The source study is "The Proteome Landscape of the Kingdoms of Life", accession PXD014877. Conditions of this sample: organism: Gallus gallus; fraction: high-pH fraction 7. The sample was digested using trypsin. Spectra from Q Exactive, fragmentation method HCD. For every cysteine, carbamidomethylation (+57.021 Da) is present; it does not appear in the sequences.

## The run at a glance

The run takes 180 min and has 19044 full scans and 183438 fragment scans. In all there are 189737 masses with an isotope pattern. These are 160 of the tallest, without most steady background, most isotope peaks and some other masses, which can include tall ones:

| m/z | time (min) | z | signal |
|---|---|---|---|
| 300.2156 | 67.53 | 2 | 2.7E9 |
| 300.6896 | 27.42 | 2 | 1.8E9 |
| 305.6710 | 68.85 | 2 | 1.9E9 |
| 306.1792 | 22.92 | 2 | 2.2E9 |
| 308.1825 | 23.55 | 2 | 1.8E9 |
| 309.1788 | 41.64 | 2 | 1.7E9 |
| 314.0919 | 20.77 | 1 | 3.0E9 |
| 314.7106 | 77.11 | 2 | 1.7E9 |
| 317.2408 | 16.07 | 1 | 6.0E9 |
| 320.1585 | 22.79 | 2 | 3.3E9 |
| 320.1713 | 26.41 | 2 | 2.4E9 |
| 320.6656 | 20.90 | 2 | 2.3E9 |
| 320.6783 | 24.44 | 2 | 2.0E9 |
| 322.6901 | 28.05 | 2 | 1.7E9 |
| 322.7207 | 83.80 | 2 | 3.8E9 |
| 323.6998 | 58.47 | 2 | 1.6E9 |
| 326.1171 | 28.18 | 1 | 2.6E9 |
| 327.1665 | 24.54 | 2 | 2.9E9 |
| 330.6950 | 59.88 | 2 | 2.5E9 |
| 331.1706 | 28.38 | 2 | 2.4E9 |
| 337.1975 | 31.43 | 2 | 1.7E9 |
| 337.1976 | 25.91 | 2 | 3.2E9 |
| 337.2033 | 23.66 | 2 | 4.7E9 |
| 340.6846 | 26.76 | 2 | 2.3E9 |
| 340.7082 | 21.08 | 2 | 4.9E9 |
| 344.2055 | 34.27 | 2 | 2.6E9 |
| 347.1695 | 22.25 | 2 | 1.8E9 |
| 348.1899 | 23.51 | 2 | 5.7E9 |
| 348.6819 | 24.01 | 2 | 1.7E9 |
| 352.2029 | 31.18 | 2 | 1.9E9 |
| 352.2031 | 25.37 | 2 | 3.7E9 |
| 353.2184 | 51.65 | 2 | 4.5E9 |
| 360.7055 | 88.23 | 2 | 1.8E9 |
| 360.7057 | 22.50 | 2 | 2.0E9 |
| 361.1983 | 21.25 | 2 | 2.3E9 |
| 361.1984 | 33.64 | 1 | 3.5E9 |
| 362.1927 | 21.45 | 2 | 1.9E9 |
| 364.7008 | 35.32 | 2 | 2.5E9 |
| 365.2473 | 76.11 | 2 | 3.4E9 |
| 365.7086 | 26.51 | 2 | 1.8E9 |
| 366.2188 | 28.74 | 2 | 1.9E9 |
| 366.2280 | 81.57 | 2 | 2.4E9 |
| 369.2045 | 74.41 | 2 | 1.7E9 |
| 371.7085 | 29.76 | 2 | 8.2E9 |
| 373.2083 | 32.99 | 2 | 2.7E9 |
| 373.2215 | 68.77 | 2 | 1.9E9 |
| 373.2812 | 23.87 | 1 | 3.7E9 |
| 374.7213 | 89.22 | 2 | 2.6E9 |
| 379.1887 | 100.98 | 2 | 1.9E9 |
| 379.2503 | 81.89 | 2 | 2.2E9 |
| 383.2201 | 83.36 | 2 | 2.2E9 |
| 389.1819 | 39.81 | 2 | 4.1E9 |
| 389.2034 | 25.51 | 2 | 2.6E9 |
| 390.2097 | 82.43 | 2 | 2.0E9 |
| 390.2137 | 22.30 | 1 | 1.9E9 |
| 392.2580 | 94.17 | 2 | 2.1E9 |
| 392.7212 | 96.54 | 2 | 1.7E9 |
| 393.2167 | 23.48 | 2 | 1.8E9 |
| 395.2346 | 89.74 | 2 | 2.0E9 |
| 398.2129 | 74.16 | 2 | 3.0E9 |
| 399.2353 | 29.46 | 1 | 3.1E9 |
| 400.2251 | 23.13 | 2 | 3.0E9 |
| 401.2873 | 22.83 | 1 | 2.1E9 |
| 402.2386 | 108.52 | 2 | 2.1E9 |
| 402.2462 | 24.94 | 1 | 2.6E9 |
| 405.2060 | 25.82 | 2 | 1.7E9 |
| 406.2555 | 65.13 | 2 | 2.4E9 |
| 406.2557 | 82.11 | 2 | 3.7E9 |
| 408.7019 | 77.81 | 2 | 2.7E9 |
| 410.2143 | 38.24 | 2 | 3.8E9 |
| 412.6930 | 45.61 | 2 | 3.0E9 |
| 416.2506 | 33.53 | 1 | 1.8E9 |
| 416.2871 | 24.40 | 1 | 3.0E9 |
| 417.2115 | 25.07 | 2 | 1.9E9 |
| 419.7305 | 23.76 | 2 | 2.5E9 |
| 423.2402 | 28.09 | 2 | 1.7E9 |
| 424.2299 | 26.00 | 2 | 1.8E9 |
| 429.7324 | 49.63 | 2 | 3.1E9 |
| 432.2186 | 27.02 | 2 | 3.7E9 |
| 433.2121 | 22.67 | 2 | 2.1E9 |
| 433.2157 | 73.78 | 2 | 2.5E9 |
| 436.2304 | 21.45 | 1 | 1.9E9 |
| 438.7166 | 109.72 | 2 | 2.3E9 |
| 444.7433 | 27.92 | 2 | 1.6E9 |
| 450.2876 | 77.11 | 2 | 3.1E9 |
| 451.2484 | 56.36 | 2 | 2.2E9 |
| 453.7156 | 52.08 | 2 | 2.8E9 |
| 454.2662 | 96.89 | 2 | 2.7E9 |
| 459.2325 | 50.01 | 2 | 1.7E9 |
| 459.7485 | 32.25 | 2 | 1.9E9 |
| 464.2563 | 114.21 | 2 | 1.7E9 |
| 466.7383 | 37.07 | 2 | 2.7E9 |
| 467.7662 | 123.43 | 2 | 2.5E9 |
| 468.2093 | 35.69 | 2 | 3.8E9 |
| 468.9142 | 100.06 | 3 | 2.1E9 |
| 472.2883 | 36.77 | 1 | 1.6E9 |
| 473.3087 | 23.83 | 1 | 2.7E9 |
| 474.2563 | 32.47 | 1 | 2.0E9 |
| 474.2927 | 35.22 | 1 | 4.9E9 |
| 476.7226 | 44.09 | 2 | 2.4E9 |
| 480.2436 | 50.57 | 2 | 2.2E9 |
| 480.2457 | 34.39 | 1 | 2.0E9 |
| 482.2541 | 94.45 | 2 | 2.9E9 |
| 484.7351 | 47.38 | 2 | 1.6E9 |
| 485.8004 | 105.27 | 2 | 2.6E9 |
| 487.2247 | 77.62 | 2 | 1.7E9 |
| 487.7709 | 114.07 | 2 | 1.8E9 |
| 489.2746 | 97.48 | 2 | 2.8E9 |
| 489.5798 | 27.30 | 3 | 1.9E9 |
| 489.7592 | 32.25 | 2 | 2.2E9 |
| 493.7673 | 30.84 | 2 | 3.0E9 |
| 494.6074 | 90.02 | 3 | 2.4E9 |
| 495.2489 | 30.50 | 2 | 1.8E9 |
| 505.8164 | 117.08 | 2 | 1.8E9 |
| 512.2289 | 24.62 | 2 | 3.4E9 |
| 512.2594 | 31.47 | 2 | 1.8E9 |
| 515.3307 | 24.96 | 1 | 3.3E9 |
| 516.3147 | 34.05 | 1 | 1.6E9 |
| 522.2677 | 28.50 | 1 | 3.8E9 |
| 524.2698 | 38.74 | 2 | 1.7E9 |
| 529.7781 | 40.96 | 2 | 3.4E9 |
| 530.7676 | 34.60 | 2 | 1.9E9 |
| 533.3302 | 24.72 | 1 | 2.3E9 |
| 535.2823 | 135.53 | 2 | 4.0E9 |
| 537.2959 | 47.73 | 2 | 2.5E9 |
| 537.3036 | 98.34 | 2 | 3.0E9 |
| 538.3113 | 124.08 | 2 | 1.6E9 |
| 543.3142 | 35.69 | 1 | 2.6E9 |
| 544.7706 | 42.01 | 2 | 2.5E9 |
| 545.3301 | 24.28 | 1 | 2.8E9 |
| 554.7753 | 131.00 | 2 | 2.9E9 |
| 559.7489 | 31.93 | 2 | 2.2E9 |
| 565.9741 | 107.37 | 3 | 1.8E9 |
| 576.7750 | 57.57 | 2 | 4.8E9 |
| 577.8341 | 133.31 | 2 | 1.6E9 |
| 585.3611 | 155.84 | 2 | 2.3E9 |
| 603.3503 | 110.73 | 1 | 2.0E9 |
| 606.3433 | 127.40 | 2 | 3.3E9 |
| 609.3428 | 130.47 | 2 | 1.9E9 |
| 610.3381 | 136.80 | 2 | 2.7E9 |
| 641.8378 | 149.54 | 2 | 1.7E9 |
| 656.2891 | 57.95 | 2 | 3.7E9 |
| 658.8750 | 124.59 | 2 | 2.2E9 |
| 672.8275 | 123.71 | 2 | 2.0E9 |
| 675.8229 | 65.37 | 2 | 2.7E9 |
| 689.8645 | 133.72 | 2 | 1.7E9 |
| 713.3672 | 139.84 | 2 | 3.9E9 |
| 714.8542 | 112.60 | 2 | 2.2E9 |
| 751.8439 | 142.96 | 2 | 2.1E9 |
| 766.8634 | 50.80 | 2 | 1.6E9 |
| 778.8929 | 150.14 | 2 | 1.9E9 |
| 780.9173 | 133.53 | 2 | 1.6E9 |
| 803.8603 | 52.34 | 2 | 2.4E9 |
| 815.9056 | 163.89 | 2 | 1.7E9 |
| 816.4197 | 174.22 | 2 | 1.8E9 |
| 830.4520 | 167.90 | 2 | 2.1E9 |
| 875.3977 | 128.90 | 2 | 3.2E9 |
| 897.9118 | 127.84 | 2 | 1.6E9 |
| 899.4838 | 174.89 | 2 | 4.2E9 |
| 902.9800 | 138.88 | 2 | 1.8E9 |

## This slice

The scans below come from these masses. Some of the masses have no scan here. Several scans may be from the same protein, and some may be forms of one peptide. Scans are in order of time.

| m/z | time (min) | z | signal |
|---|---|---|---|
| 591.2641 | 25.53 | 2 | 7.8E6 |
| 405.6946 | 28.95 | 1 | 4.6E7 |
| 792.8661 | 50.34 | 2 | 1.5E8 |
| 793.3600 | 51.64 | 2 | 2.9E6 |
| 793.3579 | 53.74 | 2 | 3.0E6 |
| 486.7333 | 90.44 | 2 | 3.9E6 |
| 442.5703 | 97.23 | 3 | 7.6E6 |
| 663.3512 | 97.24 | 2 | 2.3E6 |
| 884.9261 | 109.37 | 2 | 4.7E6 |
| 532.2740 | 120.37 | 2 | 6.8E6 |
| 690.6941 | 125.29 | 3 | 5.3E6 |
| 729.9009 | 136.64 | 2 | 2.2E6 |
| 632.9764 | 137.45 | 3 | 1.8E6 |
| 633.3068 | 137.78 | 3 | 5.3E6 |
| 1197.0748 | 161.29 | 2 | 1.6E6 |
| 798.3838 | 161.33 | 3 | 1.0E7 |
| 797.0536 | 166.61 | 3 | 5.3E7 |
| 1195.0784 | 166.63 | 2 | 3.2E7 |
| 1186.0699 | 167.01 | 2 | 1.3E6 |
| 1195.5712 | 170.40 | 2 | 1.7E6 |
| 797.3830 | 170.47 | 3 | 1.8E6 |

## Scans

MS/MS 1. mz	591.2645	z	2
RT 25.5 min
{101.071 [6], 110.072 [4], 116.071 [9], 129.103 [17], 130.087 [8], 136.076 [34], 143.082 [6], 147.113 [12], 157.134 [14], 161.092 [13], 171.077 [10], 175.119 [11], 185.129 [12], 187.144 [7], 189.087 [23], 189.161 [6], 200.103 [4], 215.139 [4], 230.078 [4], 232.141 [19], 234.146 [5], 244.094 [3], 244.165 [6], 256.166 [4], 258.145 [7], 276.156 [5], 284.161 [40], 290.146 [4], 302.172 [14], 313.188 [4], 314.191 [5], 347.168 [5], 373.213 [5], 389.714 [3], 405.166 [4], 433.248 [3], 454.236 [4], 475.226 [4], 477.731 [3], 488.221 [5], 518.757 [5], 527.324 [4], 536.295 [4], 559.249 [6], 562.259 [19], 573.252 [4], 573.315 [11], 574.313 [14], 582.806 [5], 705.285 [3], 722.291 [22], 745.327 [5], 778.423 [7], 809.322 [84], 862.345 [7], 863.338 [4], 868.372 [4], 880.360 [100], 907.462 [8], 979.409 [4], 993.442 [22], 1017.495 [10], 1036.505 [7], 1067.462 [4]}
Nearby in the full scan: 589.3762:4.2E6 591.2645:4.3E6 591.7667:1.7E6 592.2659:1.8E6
Proposed sequence: STIASCSQDGR
How sure: very strong
From: Protein SEC13 homolog (SEC13, A0A8V0ZWR5)
What each peak is: 101.071 -> imm(Q), 157.134 -> int IA-CO, 161.092 -> a2, 171.077 -> b2-H2O, 175.119 -> y1, 185.129 -> int IA, 187.144 -> int TI-CO, 189.087 -> b2, 215.139 -> int TI, 232.141 -> y2, 244.094 -> int QD, 284.161 -> b3-H2O, 302.172 -> b3, 347.168 -> y3, 373.213 -> b4, 405.166 -> y7++, 475.226 -> y4, 488.221 -> y9-H2O++, 562.259 -> y5, 722.291 -> y6, 809.322 -> y7, 862.345 -> y8-H2O, 863.338 -> y8-NH3, 880.360 -> y8, 993.442 -> y9

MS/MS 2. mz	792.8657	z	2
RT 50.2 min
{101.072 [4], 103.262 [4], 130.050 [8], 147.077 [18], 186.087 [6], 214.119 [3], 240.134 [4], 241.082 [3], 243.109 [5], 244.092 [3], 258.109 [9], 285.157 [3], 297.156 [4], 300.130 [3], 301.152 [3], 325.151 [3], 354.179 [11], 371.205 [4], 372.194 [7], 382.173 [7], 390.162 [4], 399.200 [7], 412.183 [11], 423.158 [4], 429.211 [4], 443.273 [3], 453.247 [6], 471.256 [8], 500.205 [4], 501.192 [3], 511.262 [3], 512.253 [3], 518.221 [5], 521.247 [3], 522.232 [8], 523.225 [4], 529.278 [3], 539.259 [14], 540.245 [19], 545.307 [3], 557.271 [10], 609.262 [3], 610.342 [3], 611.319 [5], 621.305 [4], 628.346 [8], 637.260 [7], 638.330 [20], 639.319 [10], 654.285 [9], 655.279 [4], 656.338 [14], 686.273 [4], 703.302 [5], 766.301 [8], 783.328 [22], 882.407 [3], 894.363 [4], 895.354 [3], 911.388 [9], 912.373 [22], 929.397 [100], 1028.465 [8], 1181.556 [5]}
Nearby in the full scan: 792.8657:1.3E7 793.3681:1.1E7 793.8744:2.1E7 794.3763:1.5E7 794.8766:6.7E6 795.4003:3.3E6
Proposed sequence: GQGGVSAVPEGQQNEQ
How sure: very strong
From: Protein SEC13 homolog (SEC13, A0A8V0ZWR5)
What each peak is: 101.072 -> imm(Q), 130.050 -> y1-NH3, 147.077 -> y1, 186.087 -> b2, 214.119 -> int GGV, 243.109 -> b3, 244.092 -> int NE, 258.109 -> y2-H2O, 300.130 -> b4, 301.152 -> int GGVS, 371.205 -> a5, 382.173 -> b5-NH3, 390.162 -> y3, 399.200 -> b5, 412.183 -> int PEGQ, 501.192 -> y4-NH3, 518.221 -> y4, 539.259 -> b7-H2O, 540.245 -> b7-NH3, 557.271 -> b7, 628.346 -> a8, 638.330 -> b8-H2O, 654.285 -> int PEGQQN, 656.338 -> b8, 686.273 -> y6-NH3, 703.302 -> y6, 911.388 -> y8-H2O, 912.373 -> y8-NH3, 929.397 -> y8, 1028.465 -> y9

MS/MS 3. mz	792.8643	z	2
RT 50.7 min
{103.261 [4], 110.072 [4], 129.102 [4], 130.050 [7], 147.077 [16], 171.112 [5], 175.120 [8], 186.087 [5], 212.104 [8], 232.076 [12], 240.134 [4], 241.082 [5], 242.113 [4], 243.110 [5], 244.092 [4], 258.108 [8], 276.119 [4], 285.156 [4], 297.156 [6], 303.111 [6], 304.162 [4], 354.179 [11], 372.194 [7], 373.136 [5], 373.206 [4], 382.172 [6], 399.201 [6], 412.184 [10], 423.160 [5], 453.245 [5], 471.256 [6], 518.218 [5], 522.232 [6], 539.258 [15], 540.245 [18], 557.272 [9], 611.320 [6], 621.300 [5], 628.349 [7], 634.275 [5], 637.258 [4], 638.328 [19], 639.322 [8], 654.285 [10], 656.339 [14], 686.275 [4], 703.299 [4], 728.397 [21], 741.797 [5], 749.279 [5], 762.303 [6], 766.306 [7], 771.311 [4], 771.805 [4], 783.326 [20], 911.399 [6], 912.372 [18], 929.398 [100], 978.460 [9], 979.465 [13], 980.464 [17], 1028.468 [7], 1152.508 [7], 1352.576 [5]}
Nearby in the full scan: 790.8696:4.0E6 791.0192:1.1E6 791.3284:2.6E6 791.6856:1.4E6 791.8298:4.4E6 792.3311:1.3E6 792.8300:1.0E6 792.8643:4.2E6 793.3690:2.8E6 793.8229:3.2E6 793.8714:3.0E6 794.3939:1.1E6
The same precursor as scan 2. Shared peaks include that scan's b5, b7, b8, y1, y4, y6, y8 and y9.
Proposed sequence: GQGGVSAVPEGQQNEQ
How sure: very strong
From: Protein SEC13 homolog (SEC13, A0A8V0ZWR5)
What each peak is: 130.050 -> y1-NH3, 147.077 -> y1, 171.112 -> int AV, 186.087 -> b2, 243.110 -> b3, 244.092 -> int NE, 258.108 -> y2-H2O, 276.119 -> y2, 373.136 -> y3-NH3, 382.172 -> b5-NH3, 399.201 -> b5, 412.184 -> int PEGQ, 518.218 -> y4, 539.258 -> b7-H2O, 540.245 -> b7-NH3, 557.272 -> b7, 638.328 -> b8-H2O, 639.322 -> b8-NH3, 654.285 -> int PEGQQN, 656.339 -> b8, 686.275 -> y6-NH3, 703.299 -> y6, 911.399 -> y8-H2O, 912.372 -> y8-NH3, 929.398 -> y8, 1028.468 -> y9

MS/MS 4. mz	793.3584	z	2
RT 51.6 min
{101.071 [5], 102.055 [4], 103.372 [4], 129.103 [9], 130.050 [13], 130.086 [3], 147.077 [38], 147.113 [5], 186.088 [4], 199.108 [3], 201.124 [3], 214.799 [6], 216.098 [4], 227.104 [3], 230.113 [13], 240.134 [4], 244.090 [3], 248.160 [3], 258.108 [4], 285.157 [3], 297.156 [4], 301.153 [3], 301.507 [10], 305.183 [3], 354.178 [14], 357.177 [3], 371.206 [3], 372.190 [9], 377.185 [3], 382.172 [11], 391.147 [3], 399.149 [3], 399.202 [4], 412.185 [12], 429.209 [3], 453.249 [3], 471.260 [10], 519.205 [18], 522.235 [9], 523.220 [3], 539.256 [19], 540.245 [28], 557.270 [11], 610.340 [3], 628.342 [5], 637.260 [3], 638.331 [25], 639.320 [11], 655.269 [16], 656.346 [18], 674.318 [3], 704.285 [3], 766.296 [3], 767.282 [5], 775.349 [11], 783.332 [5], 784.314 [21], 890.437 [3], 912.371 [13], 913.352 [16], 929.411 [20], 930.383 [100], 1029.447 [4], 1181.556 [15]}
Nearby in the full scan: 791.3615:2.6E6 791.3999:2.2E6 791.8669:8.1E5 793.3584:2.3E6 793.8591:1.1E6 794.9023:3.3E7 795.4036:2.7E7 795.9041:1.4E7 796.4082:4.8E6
Compared with scan 2, the neutral mass is about 0.99 Da heavier. Shared peaks include that scan's b2, b5, b7, b8 and y1. Moved by the same mass: that scan's y3 to 391.147, y4 to 519.205, y6 to 704.285, y8 to 930.383, y9 to 1029.447.
Proposed sequence: GQGGVSAVPEGQQN[Deamidated]EQ
How sure: strong
From: Protein SEC13 homolog (SEC13, A0A8V0ZWR5)
What each peak is: 101.071 -> imm(Q), 102.055 -> imm(E), 130.050 -> y1-NH3, 147.077 -> y1, 186.088 -> b2, 199.108 -> int PE-CO, 227.104 -> int PE, 258.108 -> y2-H2O, 301.153 -> int GGVS, 371.206 -> a5, 382.172 -> b5-NH3, 391.147 -> y3, 399.202 -> b5, 412.185 -> int PEGQ, 519.205 -> y4, 539.256 -> b7-H2O, 540.245 -> b7-NH3, 557.270 -> b7, 628.342 -> a8, 638.331 -> b8-H2O, 655.269 -> int PEGQQN[Deamidated], 656.346 -> b8, 704.285 -> y6, 912.371 -> y8-H2O, 913.352 -> y8-NH3, 930.383 -> y8, 1029.447 -> y9

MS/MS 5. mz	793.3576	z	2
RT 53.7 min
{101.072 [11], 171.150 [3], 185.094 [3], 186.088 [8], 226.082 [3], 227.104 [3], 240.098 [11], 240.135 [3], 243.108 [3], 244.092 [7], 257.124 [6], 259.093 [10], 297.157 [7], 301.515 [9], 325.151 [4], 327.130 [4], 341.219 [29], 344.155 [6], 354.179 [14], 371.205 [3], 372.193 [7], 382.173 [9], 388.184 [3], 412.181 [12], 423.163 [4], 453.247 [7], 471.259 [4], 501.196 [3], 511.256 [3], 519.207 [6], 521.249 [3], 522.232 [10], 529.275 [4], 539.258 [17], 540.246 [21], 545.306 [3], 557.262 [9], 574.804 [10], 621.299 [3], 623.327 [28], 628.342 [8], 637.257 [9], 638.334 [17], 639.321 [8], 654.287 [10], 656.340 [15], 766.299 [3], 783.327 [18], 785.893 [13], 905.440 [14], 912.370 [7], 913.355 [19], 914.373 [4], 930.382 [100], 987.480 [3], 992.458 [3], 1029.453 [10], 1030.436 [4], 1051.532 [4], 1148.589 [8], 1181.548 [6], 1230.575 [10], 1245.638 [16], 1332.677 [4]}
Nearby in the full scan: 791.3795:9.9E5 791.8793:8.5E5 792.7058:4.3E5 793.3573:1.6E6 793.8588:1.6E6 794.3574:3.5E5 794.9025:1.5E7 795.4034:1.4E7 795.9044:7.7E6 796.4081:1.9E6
Proposed sequence: GQGGVSAVPEGQQNEQ[Deamidated]
How sure: weak
Runners-up: GQGGVSAVPEGQQN[Deamidated]EQ (very weak); GQGGVSAVPEGQQ[Deamidated]NEQ (very weak)
From: Protein SEC13 homolog (SEC13, A0A8V0ZWR5)
What each peak is, assuming the first: 101.072 -> imm(Q), 186.088 -> b2, 226.082 -> b3-NH3, 227.104 -> int PE, 243.108 -> b3, 244.092 -> int NE, 257.124 -> int QQ, 259.093 -> y2-H2O, 382.173 -> b5-NH3, 412.181 -> int PEGQ, 501.196 -> y4-H2O, 519.207 -> y4, 529.275 -> a7, 539.258 -> b7-H2O, 540.246 -> b7-NH3, 557.262 -> b7, 628.342 -> a8, 638.334 -> b8-H2O, 654.287 -> int PEGQQN, 656.340 -> b8, 912.370 -> y8-H2O, 913.355 -> y8-NH3, 930.382 -> y8, 1029.453 -> y9

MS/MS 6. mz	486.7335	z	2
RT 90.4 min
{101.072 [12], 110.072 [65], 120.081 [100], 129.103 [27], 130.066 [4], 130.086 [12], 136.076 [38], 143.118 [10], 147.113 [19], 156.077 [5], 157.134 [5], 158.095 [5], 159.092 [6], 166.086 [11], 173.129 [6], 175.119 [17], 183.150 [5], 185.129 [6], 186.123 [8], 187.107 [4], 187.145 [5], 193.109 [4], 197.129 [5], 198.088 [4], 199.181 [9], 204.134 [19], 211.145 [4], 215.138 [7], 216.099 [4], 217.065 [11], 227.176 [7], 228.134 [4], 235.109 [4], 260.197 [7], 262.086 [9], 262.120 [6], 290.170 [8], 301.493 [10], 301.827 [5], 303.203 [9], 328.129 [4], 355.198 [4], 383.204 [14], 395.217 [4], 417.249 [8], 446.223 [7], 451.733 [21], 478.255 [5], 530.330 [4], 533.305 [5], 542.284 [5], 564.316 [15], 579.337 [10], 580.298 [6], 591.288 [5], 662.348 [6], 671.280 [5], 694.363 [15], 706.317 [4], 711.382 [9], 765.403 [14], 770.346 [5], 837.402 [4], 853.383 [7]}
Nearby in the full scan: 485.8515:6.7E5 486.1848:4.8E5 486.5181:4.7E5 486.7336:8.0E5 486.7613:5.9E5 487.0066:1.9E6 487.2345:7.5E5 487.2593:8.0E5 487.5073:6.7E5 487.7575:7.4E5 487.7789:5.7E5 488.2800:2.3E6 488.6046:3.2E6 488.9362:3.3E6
Proposed sequence: M[Oxidation]NFFNVGK
How sure: very strong
From: GTP-binding protein 8 (GTPBP8, A0A8V0XFJ3)
What each peak is: 120.081 -> imm(F), 129.103 -> y1-H2O, 130.086 -> y1-NH3, 147.113 -> y1, 186.123 -> y2-H2O, 187.107 -> y2-NH3, 198.088 -> b2-CH4SO, 204.134 -> y2, 262.086 -> b2, 303.203 -> y3, 417.249 -> y4, 564.316 -> y5, 694.363 -> y6-NH3, 711.382 -> y6

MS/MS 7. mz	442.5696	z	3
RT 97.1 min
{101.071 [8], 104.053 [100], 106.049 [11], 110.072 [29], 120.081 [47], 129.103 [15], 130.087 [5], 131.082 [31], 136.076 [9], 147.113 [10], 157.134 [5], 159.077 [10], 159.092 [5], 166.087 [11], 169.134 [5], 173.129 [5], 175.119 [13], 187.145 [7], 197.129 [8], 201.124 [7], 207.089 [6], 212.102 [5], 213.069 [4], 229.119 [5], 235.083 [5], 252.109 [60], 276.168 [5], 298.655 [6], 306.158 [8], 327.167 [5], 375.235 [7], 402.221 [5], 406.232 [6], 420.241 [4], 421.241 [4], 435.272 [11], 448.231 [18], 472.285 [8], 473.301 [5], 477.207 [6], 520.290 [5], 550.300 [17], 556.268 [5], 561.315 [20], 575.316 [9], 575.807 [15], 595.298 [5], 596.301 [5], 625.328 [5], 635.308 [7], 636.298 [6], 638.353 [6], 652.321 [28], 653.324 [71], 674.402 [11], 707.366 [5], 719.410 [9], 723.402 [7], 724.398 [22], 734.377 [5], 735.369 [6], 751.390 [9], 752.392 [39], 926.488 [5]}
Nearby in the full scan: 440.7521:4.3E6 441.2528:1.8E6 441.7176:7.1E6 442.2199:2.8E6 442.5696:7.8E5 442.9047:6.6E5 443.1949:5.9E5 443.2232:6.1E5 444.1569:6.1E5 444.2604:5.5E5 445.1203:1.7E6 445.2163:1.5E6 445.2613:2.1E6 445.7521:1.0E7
Proposed sequence: SAQLDHIWVTR
How sure: very strong
From: PPFIA binding protein 2 (PPFIBP2, A0A8V0ZQS0)
What each peak is: 101.071 -> imm(Q), 110.072 -> imm(H), 131.082 -> a2, 159.077 -> b2, 159.092 -> imm(W), 175.119 -> y1, 276.168 -> y2, 375.235 -> y3, 406.232 -> y6++, 520.290 -> y8++, 561.315 -> y4, 575.316 -> y9-H2O++, 575.807 -> y9-NH3++, 674.402 -> y5, 926.488 -> y7

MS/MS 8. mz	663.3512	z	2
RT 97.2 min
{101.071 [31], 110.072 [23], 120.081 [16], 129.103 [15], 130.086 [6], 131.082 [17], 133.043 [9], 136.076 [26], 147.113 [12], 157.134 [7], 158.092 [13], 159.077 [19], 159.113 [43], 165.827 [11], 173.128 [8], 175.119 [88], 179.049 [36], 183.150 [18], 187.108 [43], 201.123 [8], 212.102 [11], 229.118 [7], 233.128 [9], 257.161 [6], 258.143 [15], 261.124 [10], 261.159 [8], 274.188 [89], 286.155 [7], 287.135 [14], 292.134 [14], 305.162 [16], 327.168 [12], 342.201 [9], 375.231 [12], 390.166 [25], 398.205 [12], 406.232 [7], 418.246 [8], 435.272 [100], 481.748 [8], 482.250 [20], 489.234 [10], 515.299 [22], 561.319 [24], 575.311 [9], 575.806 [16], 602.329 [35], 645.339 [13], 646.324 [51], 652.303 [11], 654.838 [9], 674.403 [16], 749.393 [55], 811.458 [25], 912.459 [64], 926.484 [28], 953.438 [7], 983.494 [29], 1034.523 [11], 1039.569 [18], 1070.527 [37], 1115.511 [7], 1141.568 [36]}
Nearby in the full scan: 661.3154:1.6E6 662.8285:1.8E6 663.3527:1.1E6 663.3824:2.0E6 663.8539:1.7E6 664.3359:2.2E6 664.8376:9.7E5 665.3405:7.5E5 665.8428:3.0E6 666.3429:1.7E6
The same neutral mass as scan 7, in a different charge state and at about the same time. The peaks in common include scan 7's b2, y1, y3, y4, y5, y6++ and y7.
Proposed sequence: SAQLDHIWVTR
How sure: very strong
From: PPFIA binding protein 2 (PPFIBP2, A0A8V0ZQS0)
What each peak is: 101.071 -> imm(Q), 110.072 -> imm(H), 131.082 -> a2, 158.092 -> y1-NH3, 159.077 -> b2, 175.119 -> y1, 287.135 -> b3, 375.231 -> y3, 406.232 -> y6++, 561.319 -> y4, 575.311 -> y9-H2O++, 575.806 -> y9-NH3++, 652.303 -> b6, 654.838 -> precursor-NH3++, 674.403 -> y5, 811.458 -> y6, 926.484 -> y7, 1039.569 -> y8
Likely co-fragmented peptide: SVASAYFSPVSGR/2 at m/z 664.34, with 187.108 -> b2, 258.143 -> b3, 602.329 -> y6, 749.393 -> y7, 912.459 -> y8, 983.494 -> y9, 1070.527 -> y10, 1141.568 -> y11

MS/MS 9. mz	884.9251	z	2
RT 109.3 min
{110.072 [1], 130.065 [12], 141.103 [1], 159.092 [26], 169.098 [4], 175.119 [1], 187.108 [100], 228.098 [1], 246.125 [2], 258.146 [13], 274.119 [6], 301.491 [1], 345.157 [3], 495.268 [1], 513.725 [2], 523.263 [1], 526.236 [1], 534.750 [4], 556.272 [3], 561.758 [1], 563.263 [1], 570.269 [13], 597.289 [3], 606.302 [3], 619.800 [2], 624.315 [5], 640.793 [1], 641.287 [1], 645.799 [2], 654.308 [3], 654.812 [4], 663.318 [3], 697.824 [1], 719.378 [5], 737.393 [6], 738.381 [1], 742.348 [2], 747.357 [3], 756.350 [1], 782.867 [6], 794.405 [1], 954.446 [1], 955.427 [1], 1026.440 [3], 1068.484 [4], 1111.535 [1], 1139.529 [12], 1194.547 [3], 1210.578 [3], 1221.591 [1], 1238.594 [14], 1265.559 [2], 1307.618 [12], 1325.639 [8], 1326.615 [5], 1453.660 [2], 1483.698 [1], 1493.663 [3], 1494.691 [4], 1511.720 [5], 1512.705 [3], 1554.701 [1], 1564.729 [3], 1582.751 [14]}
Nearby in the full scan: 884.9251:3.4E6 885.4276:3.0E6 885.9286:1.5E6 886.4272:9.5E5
Proposed sequence: ISNAHTIGCNAVSWAPA
How sure: very strong
From: Protein SEC13 homolog (SEC13, A0A8V0ZWR5)
What each peak is: 110.072 -> imm(H), 159.092 -> imm(W), 169.098 -> y2-H2O, 187.108 -> y2, 246.125 -> int SW-CO, 258.146 -> y3, 274.119 -> int SW, 345.157 -> int SWA, 495.268 -> a5, 523.263 -> b5, 526.236 -> b10-NH3++, 534.750 -> b10++, 561.758 -> b11-NH3++, 570.269 -> b11++, 606.302 -> b6-H2O, 619.800 -> b12++, 624.315 -> b6, 654.308 -> b13-H2O++, 654.812 -> b13-NH3++, 663.318 -> b13++, 719.378 -> b7-H2O, 737.393 -> b7, 747.357 -> b14-H2O++, 756.350 -> b14++, 782.867 -> b15-H2O++, 794.405 -> b8, 954.446 -> b9, 1068.484 -> b10, 1111.535 -> a11, 1139.529 -> b11, 1238.594 -> b12, 1307.618 -> b13-H2O, 1325.639 -> b13, 1494.691 -> b14-NH3, 1511.720 -> b14, 1564.729 -> b15-H2O, 1582.751 -> b15

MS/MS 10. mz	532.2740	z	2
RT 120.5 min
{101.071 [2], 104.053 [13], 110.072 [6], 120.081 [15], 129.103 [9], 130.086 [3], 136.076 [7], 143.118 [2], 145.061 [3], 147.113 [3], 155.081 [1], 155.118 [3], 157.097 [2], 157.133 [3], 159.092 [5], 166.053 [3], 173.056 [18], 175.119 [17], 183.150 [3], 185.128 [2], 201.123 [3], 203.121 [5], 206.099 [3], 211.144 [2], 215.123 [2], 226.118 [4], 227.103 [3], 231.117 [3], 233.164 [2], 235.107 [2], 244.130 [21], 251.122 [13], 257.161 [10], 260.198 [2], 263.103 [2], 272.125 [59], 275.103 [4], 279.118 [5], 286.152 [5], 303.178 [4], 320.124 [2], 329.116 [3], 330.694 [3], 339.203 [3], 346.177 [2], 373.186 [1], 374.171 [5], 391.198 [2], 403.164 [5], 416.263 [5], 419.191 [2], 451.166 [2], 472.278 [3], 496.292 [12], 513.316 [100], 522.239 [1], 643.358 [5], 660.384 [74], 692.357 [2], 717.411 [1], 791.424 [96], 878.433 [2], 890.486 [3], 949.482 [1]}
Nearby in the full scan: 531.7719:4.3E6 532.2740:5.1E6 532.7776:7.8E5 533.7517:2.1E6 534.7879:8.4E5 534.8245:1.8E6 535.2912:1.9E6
Proposed sequence: DGVMFPLQR isolated at M+1
How sure: very strong
From: GTP-binding protein 8 (GTPBP8, A0A8V0XFJ3)
What each peak is: 101.071 -> imm(Q), 104.053 -> imm(M), 120.081 -> imm(F), 129.103 -> int GV-CO, 145.061 -> a2, 157.097 -> int GV, 173.056 -> b2, 175.119 -> y1, 183.150 -> int PL-CO, 203.121 -> int VM-CO, 211.144 -> int PL, 231.117 -> int VM, 244.130 -> a3, 251.122 -> int MF-CO, 257.161 -> y4++, 272.125 -> b3, 279.118 -> int MF, 286.152 -> y2-NH3, 303.178 -> y2, 330.694 -> y5++, 339.203 -> int PLQ, 403.164 -> b4, 416.263 -> y3, 496.292 -> y4-NH3, 513.316 -> y4, 643.358 -> y5-NH3, 660.384 -> y5, 791.424 -> y6, 890.486 -> y7

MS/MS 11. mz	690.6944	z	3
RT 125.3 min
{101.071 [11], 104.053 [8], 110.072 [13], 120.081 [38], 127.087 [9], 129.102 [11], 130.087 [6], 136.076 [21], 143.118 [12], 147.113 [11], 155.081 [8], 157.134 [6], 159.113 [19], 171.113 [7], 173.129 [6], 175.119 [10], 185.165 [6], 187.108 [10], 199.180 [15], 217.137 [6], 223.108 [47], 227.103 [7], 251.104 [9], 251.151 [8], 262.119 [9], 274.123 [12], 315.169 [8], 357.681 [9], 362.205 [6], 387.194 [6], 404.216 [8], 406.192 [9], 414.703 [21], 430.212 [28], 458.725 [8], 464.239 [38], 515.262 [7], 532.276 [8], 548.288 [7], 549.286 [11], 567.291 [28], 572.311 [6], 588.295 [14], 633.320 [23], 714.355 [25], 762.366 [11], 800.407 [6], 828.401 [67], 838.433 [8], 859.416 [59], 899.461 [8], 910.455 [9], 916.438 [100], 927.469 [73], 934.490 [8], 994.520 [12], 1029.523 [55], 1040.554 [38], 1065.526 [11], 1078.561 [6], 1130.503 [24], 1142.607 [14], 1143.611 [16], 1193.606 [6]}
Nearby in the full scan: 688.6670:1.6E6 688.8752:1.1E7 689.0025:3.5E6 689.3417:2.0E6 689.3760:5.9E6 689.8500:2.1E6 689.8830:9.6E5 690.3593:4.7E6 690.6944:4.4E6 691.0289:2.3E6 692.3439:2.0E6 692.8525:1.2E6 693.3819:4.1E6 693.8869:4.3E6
Proposed sequence: HLTTNFNVLIGPETQQEK isolated at M+1
How sure: very strong
From: PPFIA binding protein 2 (PPFIBP2, A0A8V0ZQS0)
What each peak is: 101.071 -> imm(Q), 110.072 -> imm(H), 120.081 -> imm(F), 127.087 -> int GP-CO, 129.102 -> y1-H2O, 130.087 -> y1-NH3, 143.118 -> int IG-CO, 147.113 -> y1, 155.081 -> int GP, 171.113 -> int IG, 227.103 -> int PE, 251.151 -> b2, 262.119 -> int NF, 357.681 -> b6++, 387.194 -> y3-NH3, 404.216 -> y3, 406.192 -> b7-NH3++, 414.703 -> b7++, 430.212 -> y7++, 458.725 -> y8++, 464.239 -> b8++, 515.262 -> y9++, 532.276 -> y4, 549.286 -> b5-H2O, 567.291 -> b5, 633.320 -> y5, 714.355 -> b6, 762.366 -> y6, 800.407 -> y14-NH3++, 828.401 -> b7, 859.416 -> y7, 916.438 -> y8, 927.469 -> b8, 1029.523 -> y9, 1040.554 -> b9, 1142.607 -> y10, 1143.611 -> y10 M+1

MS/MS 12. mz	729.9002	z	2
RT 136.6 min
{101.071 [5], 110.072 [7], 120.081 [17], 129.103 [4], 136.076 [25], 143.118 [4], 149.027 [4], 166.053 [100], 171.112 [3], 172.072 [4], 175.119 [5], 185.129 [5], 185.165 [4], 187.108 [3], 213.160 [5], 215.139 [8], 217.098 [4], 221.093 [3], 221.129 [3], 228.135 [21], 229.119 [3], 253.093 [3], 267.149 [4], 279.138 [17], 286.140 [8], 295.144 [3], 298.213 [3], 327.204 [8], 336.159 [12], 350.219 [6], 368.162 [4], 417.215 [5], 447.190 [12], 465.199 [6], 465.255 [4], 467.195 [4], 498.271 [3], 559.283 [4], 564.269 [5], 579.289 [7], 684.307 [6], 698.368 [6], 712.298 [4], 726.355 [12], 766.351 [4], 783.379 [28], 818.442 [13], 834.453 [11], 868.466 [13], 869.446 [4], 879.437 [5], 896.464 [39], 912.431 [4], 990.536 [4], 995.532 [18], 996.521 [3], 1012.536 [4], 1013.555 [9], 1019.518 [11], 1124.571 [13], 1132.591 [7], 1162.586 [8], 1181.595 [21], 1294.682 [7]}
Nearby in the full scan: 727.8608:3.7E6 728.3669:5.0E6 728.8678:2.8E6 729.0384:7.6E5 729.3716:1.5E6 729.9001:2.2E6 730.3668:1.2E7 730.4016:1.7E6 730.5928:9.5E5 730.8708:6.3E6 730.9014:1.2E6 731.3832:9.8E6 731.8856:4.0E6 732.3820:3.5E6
Proposed sequence: LNVLSNPQGELFK
How sure: strong
From: PPFIA binding protein 2 (PPFIBP2, A0A8V0ZQS0)
What each peak is: 101.071 -> imm(Q), 120.081 -> imm(F), 129.103 -> y1-H2O, 228.135 -> b2, 327.204 -> b3, 818.442 -> y7, 1019.518 -> y9, 1294.682 -> b12-H2O

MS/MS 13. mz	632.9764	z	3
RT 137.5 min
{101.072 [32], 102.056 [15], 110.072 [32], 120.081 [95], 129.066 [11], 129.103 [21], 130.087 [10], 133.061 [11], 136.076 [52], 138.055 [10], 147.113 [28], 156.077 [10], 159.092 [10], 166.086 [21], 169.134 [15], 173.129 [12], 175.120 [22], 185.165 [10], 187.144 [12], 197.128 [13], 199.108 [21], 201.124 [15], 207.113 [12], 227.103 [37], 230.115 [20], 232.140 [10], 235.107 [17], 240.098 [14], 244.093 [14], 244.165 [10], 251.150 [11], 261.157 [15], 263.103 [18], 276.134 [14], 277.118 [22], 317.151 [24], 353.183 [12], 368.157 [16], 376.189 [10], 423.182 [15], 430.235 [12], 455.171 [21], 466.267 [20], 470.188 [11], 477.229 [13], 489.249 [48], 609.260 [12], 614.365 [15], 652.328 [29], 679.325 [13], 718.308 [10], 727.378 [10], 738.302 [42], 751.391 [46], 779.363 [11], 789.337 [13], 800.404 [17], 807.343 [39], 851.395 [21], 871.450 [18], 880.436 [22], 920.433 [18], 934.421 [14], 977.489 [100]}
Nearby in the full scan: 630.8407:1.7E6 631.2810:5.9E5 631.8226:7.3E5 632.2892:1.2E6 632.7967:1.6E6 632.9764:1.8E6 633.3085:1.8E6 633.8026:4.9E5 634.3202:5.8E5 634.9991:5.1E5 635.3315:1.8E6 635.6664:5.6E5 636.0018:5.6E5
Proposed sequence: MDHAPPSALPEVCFIGR
How sure: very strong
From: GTP-binding protein 8 (GTPBP8, A0A8V0XFJ3)
What each peak is: 102.056 -> imm(E), 110.072 -> imm(H), 120.081 -> imm(F), 175.120 -> y1, 232.140 -> y2, 353.183 -> int APPS, 455.171 -> b4, 466.267 -> int PPSAL, 489.249 -> y8++, 652.328 -> y5, 718.308 -> b7-H2O, 751.391 -> y6, 789.337 -> b8-H2O, 807.343 -> b8, 880.436 -> y7, 920.433 -> b9, 977.489 -> y8

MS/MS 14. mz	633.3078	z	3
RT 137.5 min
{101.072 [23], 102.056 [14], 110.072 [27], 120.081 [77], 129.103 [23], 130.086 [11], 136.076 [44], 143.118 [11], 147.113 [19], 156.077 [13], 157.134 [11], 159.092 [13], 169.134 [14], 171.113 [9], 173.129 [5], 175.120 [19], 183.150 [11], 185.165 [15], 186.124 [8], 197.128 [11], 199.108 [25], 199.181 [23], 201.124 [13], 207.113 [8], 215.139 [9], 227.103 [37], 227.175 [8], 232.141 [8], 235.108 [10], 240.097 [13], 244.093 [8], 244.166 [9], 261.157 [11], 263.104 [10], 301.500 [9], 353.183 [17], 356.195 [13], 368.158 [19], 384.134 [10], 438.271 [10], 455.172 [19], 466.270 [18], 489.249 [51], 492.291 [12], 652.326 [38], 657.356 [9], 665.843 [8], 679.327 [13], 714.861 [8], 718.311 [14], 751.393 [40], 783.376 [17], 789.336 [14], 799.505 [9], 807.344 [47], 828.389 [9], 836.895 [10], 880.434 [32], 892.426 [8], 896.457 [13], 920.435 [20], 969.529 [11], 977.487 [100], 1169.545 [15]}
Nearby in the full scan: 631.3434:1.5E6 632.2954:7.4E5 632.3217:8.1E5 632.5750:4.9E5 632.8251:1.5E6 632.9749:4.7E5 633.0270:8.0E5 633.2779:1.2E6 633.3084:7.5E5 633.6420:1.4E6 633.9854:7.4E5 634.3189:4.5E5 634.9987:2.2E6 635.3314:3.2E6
Proposed sequence: MDHAPPSALPEVCFIGR isolated at M+1
How sure: very strong
From: GTP-binding protein 8 (GTPBP8, A0A8V0XFJ3)
What each peak is: 102.056 -> imm(E), 110.072 -> imm(H), 120.081 -> imm(F), 143.118 -> int IG-CO, 171.113 -> int IG, 175.120 -> y1, 199.108 -> int PE-CO, 227.103 -> int PE, 232.141 -> y2, 353.183 -> int APPS, 384.134 -> b3, 455.172 -> b4, 466.270 -> int PPSAL, 489.249 -> y8++, 492.291 -> y4, 652.326 -> y5, 751.393 -> y6, 789.336 -> b8-H2O, 807.344 -> b8, 880.434 -> y7, 920.435 -> b9, 977.487 -> y8

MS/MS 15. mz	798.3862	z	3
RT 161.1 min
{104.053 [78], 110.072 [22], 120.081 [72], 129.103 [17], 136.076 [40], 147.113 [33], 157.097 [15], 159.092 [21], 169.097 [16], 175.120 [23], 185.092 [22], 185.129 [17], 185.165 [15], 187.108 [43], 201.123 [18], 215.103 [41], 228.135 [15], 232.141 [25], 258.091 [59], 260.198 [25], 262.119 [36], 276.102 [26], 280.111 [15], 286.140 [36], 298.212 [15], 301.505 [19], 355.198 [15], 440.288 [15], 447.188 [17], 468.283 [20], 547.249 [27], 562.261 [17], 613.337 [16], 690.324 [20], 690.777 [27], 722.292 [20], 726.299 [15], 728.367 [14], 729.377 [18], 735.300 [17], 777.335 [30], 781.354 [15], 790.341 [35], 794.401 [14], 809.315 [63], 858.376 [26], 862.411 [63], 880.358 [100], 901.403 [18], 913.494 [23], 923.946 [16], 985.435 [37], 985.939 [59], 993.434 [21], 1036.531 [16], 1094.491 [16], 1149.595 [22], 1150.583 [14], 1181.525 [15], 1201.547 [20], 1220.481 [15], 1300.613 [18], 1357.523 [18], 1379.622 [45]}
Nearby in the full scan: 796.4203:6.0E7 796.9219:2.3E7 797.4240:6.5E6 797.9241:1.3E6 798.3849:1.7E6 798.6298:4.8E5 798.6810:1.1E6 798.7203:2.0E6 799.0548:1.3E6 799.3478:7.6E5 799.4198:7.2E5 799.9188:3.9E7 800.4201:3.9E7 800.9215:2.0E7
Compared with scan 1, the neutral mass is about 1211.62 Da heavier. Shared peaks include that scan's y1, y2, y5, y6, y7, y8 and y9.
Proposed sequence: DVAW[Trp->Kynurenin]APSIGLPTSTIASCSQDGR
How sure: strong
From: Protein SEC13 homolog (SEC13, A0A8V0ZWR5)
What each peak is: 159.092 -> imm(W), 175.120 -> y1, 187.108 -> a2, 215.103 -> b2, 232.141 -> y2, 286.140 -> b3, 355.198 -> int PSIG, 468.283 -> int PSIGL, 547.249 -> b5, 562.261 -> y5, 690.324 -> y13++, 722.292 -> y6, 809.315 -> y7, 880.358 -> y8, 923.946 -> y18++, 993.434 -> y9, 1094.491 -> y10, 1181.525 -> y11, 1379.622 -> y13

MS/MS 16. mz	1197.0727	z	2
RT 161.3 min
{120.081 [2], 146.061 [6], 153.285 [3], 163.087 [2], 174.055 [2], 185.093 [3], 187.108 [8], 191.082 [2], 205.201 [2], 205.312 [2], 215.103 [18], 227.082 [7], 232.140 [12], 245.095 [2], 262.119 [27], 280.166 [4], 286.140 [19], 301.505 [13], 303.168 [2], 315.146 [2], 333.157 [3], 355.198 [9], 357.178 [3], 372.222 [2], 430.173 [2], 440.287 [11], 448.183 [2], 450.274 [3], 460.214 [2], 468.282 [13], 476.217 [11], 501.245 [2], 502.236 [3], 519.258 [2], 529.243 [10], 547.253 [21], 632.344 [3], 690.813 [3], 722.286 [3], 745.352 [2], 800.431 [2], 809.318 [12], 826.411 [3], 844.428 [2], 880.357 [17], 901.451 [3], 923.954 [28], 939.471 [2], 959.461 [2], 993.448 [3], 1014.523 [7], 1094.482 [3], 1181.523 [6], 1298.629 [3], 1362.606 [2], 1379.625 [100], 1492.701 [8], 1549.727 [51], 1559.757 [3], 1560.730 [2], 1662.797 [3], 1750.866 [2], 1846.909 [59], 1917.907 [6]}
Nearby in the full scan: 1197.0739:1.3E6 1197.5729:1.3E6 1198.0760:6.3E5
The same neutral mass as scan 15, at another charge and at about the same time. Recurring here: scan 15's y6, y7, y8, y9, y10, y11, y13 and y18++.
Proposed sequence: DVAW[Trp->Kynurenin]APSIGLPTSTIASCSQDGR
How sure: strong
From: Protein SEC13 homolog (SEC13, A0A8V0ZWR5)
What each peak is: 185.093 -> int PS, 187.108 -> a2, 215.103 -> b2, 232.140 -> y2, 262.119 -> int AW[Trp->Kynurenin], 286.140 -> b3, 333.157 -> int AW[Trp->Kynurenin]A, 355.198 -> int PSIG, 468.282 -> int PSIGL, 476.217 -> b4, 519.258 -> a5, 529.243 -> b5-H2O, 547.253 -> b5, 722.286 -> y6, 809.318 -> y7, 826.411 -> b8-H2O, 844.428 -> b8, 880.357 -> y8, 901.451 -> b9, 923.954 -> y18++, 959.461 -> y19++, 993.448 -> y9, 1014.523 -> b10, 1094.482 -> y10, 1181.523 -> y11, 1362.606 -> y13-NH3, 1379.625 -> y13, 1492.701 -> y14, 1549.727 -> y15, 1662.797 -> y16, 1846.909 -> y18, 1917.907 -> y19

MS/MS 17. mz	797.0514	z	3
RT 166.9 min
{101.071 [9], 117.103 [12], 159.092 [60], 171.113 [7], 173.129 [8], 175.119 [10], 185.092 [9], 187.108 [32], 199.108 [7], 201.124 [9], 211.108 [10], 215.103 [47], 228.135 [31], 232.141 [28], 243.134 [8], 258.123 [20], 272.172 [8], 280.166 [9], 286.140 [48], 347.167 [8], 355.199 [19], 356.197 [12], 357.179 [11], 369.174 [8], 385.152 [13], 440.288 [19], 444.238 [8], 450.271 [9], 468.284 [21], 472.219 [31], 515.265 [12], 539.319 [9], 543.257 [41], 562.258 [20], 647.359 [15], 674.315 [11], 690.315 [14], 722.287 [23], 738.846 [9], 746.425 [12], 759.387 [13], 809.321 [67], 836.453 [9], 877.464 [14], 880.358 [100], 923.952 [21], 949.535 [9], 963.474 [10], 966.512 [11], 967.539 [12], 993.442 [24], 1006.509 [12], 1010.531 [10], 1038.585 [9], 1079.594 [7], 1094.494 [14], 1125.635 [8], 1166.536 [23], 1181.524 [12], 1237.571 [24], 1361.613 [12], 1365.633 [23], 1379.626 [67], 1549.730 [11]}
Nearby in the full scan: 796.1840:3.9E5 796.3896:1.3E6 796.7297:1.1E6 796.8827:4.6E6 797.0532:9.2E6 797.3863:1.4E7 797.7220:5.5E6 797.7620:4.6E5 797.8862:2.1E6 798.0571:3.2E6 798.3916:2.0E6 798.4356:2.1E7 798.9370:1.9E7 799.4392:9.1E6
Compared with scan 16, this peptide measures about 4.00 Da lighter. The peaks in common include scan 16's y7, y8, y9, y10, y11, y13, y15 and y18++. Moved by the same mass: that scan's b4 to 472.219, b5 to 543.257, b10 to 1010.531.
Proposed sequence: DVAWAPSIGLPTSTIASCSQDGR
How sure: very strong
From: Protein SEC13 homolog (SEC13, A0A8V0ZWR5)
What each peak is: 101.071 -> imm(Q), 159.092 -> imm(W), 171.113 -> int VA, 173.129 -> int SI-CO, 175.119 -> y1, 185.092 -> int PS, 187.108 -> a2, 199.108 -> int PT, 201.124 -> int SI, 215.103 -> b2, 232.141 -> y2, 258.123 -> int AW, 286.140 -> b3, 347.167 -> y3, 355.199 -> int PSIG, 468.284 -> int PSIGL, 472.219 -> b4, 515.265 -> a5, 543.257 -> b5, 562.258 -> y5, 690.315 -> y13++, 722.287 -> y6, 809.321 -> y7, 880.358 -> y8, 923.952 -> y18++, 993.442 -> y9, 1010.531 -> b10, 1094.494 -> y10, 1181.524 -> y11, 1361.613 -> y13-H2O, 1379.626 -> y13, 1549.730 -> y15
Likely co-fragmented peptide: VQQACEMVMDILR/2 at m/z 796.88, with 228.135 -> b2, 647.359 -> y5, 746.425 -> y6, 877.464 -> y7, 1006.509 -> y8, 1166.536 -> y9, 1237.571 -> y10, 1365.633 -> y11

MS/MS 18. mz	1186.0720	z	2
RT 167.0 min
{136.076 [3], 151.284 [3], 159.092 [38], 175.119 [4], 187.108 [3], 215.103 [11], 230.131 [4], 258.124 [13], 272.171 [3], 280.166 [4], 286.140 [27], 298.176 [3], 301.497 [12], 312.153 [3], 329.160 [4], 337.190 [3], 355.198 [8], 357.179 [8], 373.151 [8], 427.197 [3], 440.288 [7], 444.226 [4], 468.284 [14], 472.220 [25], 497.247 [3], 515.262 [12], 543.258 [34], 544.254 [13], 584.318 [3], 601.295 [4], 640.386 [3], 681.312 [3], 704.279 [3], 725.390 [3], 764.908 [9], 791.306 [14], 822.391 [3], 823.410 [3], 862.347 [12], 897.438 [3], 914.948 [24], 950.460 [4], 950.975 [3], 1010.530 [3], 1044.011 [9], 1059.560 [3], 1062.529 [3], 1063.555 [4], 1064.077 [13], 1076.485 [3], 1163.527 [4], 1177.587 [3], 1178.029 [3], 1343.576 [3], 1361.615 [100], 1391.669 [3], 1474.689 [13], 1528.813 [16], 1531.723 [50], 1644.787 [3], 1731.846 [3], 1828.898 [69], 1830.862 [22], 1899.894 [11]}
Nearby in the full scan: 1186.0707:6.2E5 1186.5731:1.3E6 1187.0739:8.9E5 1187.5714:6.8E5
Compared with scan 17, this peptide measures about 18.00 Da lighter. The peaks in common include that scan's b2, b3, b4, b5, b10 and y1. Moved by the same mass: that scan's y3 to 329.160, y5 to 544.254, y6 to 704.279, y7 to 791.306, y8 to 862.347.
Proposed sequence: DVAWAPSIGLPTSTIASCSQD[Dehydrated]GR
How sure: strong
From: Protein SEC13 homolog (SEC13, A0A8V0ZWR5)
What each peak is: 159.092 -> imm(W), 175.119 -> y1, 187.108 -> a2, 215.103 -> b2, 230.131 -> int AW-CO, 258.124 -> int AW, 280.166 -> int PSI-H2O, 286.140 -> b3, 298.176 -> int PSI, 329.160 -> y3, 355.198 -> int PSIG, 444.226 -> a4, 468.284 -> int PSIGL, 472.220 -> b4, 515.262 -> a5, 543.258 -> b5, 544.254 -> y5, 681.312 -> y13++, 704.279 -> y6, 791.306 -> y7, 862.347 -> y8, 897.438 -> b9, 914.948 -> y18++, 950.460 -> y19++, 1010.530 -> b10, 1076.485 -> y10, 1163.527 -> y11, 1361.615 -> y13, 1474.689 -> y14, 1531.723 -> y15, 1644.787 -> y16, 1731.846 -> y17, 1828.898 -> y18, 1899.894 -> y19

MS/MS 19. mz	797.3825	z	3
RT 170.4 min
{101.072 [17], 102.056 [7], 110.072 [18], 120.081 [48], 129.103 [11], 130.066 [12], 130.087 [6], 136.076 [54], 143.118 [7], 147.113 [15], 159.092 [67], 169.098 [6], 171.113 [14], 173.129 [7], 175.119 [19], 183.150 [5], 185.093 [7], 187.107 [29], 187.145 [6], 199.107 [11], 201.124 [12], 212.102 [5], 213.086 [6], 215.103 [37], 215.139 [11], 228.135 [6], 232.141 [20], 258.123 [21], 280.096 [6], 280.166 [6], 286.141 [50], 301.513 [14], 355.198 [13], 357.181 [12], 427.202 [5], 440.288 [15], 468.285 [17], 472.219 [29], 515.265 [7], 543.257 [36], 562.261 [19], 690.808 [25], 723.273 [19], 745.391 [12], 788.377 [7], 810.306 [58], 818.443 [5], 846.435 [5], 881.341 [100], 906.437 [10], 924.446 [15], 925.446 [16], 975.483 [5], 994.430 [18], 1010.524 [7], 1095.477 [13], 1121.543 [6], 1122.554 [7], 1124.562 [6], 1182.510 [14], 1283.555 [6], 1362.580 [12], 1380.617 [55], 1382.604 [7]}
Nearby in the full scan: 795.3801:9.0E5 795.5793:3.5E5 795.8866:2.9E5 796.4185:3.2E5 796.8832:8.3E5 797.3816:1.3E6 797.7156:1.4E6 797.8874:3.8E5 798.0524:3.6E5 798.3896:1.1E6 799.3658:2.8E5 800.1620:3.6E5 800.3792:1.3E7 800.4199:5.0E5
Relative to scan 17, the neutral mass is about 0.99 Da heavier. Shared peaks include that scan's b2, b3, b4, b5, b10, y1 and y2. Shifted by that mass: scan 17's y6 to 723.273, y7 to 810.306, y8 to 881.341, y9 to 994.430, y10 to 1095.477.
Proposed sequence: DVAWAPSIGLPTSTIASCSQ[Deamidated]DGR
How sure: strong
From: Protein SEC13 homolog (SEC13, A0A8V0ZWR5)
What each peak is: 143.118 -> int VA-CO, 159.092 -> imm(W), 169.098 -> int AP, 171.113 -> int VA, 173.129 -> int SI-CO, 175.119 -> y1, 185.093 -> int PS, 187.107 -> a2, 187.145 -> int TI-CO, 199.107 -> int PT, 201.124 -> int SI, 215.103 -> b2, 215.139 -> int TI, 232.141 -> y2, 258.123 -> int AW, 286.141 -> b3, 355.198 -> int PSIG, 468.285 -> int PSIGL, 472.219 -> b4, 515.265 -> a5, 543.257 -> b5, 690.808 -> y13++, 723.273 -> y6, 810.306 -> y7, 881.341 -> y8, 924.446 -> y18++, 994.430 -> y9, 1010.524 -> b10, 1095.477 -> y10, 1182.510 -> y11, 1283.555 -> y12, 1380.617 -> y13

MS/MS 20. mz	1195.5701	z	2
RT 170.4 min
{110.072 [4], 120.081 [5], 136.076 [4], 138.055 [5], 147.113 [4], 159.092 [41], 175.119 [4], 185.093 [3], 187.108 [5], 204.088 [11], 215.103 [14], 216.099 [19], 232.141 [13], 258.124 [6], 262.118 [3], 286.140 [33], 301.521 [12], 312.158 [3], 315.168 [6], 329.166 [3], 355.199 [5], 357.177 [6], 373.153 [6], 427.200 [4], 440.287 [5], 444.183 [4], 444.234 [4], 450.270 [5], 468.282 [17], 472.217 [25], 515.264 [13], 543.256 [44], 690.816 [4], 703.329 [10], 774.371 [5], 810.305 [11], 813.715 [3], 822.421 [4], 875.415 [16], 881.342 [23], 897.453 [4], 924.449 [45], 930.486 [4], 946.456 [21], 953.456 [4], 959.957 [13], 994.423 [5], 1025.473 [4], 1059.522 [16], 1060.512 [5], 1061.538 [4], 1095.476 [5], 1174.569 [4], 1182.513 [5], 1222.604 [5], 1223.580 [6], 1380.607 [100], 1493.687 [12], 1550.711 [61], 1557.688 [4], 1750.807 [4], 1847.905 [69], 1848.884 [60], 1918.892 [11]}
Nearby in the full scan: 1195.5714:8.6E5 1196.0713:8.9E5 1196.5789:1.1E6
The same neutral mass as scan 19, in a different charge state and at about the same time. Recurring here: that scan's y7, y8, y9, y10, y11, y13, y13++ and y18++.
Proposed sequence: DVAWAPSIGLPTSTIASCSQ[Deamidated]DGR
How sure: strong
From: Protein SEC13 homolog (SEC13, A0A8V0ZWR5)
What each peak is: 159.092 -> imm(W), 175.119 -> y1, 185.093 -> int PS, 187.108 -> a2, 215.103 -> b2, 232.141 -> y2, 258.124 -> int AW, 286.140 -> b3, 355.199 -> int PSIG, 468.282 -> int PSIGL, 472.217 -> b4, 515.264 -> a5, 543.256 -> b5, 690.816 -> y13++, 810.305 -> y7, 822.421 -> b8-H2O, 881.342 -> y8, 897.453 -> b9, 924.449 -> y18++, 959.957 -> y19++, 994.423 -> y9, 1095.476 -> y10, 1182.513 -> y11, 1380.607 -> y13, 1493.687 -> y14, 1550.711 -> y15, 1750.807 -> y17, 1847.905 -> y18, 1918.892 -> y19

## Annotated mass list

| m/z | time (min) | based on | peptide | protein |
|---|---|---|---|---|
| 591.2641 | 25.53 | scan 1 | STIASCSQDGR | SEC13 |
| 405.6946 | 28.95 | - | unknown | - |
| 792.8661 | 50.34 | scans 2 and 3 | GQGGVSAVPEGQQNEQ | SEC13 |
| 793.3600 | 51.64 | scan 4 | GQGGVSAVPEGQQN[Deamidated]EQ | SEC13 |
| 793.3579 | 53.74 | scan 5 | GQGGVSAVPEGQQNEQ[Deamidated] (site uncertain) | SEC13 |
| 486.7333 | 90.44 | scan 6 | M[Oxidation]NFFNVGK | GTPBP8 |
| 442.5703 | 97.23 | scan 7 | SAQLDHIWVTR | PPFIBP2 |
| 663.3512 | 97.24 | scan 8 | SAQLDHIWVTR | PPFIBP2 |
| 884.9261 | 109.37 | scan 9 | ISNAHTIGCNAVSWAPA | SEC13 |
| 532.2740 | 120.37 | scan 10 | DGVMFPLQR isolated at M+1 | GTPBP8 |
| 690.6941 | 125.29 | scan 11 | HLTTNFNVLIGPETQQEK isolated at M+1 | PPFIBP2 |
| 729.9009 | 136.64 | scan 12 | LNVLSNPQGELFK | PPFIBP2 |
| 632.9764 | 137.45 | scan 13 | MDHAPPSALPEVCFIGR | GTPBP8 |
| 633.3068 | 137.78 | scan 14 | MDHAPPSALPEVCFIGR isolated at M+1 | GTPBP8 |
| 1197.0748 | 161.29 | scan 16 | DVAW[Trp->Kynurenin]APSIGLPTSTIASCSQDGR | SEC13 |
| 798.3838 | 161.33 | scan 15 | DVAW[Trp->Kynurenin]APSIGLPTSTIASCSQDGR | SEC13 |
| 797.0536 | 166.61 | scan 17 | DVAWAPSIGLPTSTIASCSQDGR | SEC13 |
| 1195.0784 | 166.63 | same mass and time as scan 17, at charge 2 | DVAWAPSIGLPTSTIASCSQDGR | SEC13 |
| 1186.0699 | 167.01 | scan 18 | DVAWAPSIGLPTSTIASCSQD[Dehydrated]GR | SEC13 |
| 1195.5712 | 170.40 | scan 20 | DVAWAPSIGLPTSTIASCSQ[Deamidated]DGR | SEC13 |
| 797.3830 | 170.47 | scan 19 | DVAWAPSIGLPTSTIASCSQ[Deamidated]DGR | SEC13 |

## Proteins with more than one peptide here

- Scans 1, 2, 3, 4, 5, 9, 15, 16, 17, 18, 19 and 20: 4 peptides of Protein SEC13 homolog (SEC13, A0A8V0ZWR5). These scans cover residues 161-177, 232-254 and 321-336 of its 336 residues.
- Scans 6, 10, 13 and 14: 3 peptides of GTP-binding protein 8 (GTPBP8, A0A8V0XFJ3). These scans cover residues 37-45, 93-109 and 142-149 of its 280 residues.
- Scans 7, 8, 11 and 12: 3 peptides of PPFIA binding protein 2 (PPFIBP2, A0A8V0ZQS0). These scans cover residues 413-425, 696-706 and 845-862 of its 983 residues.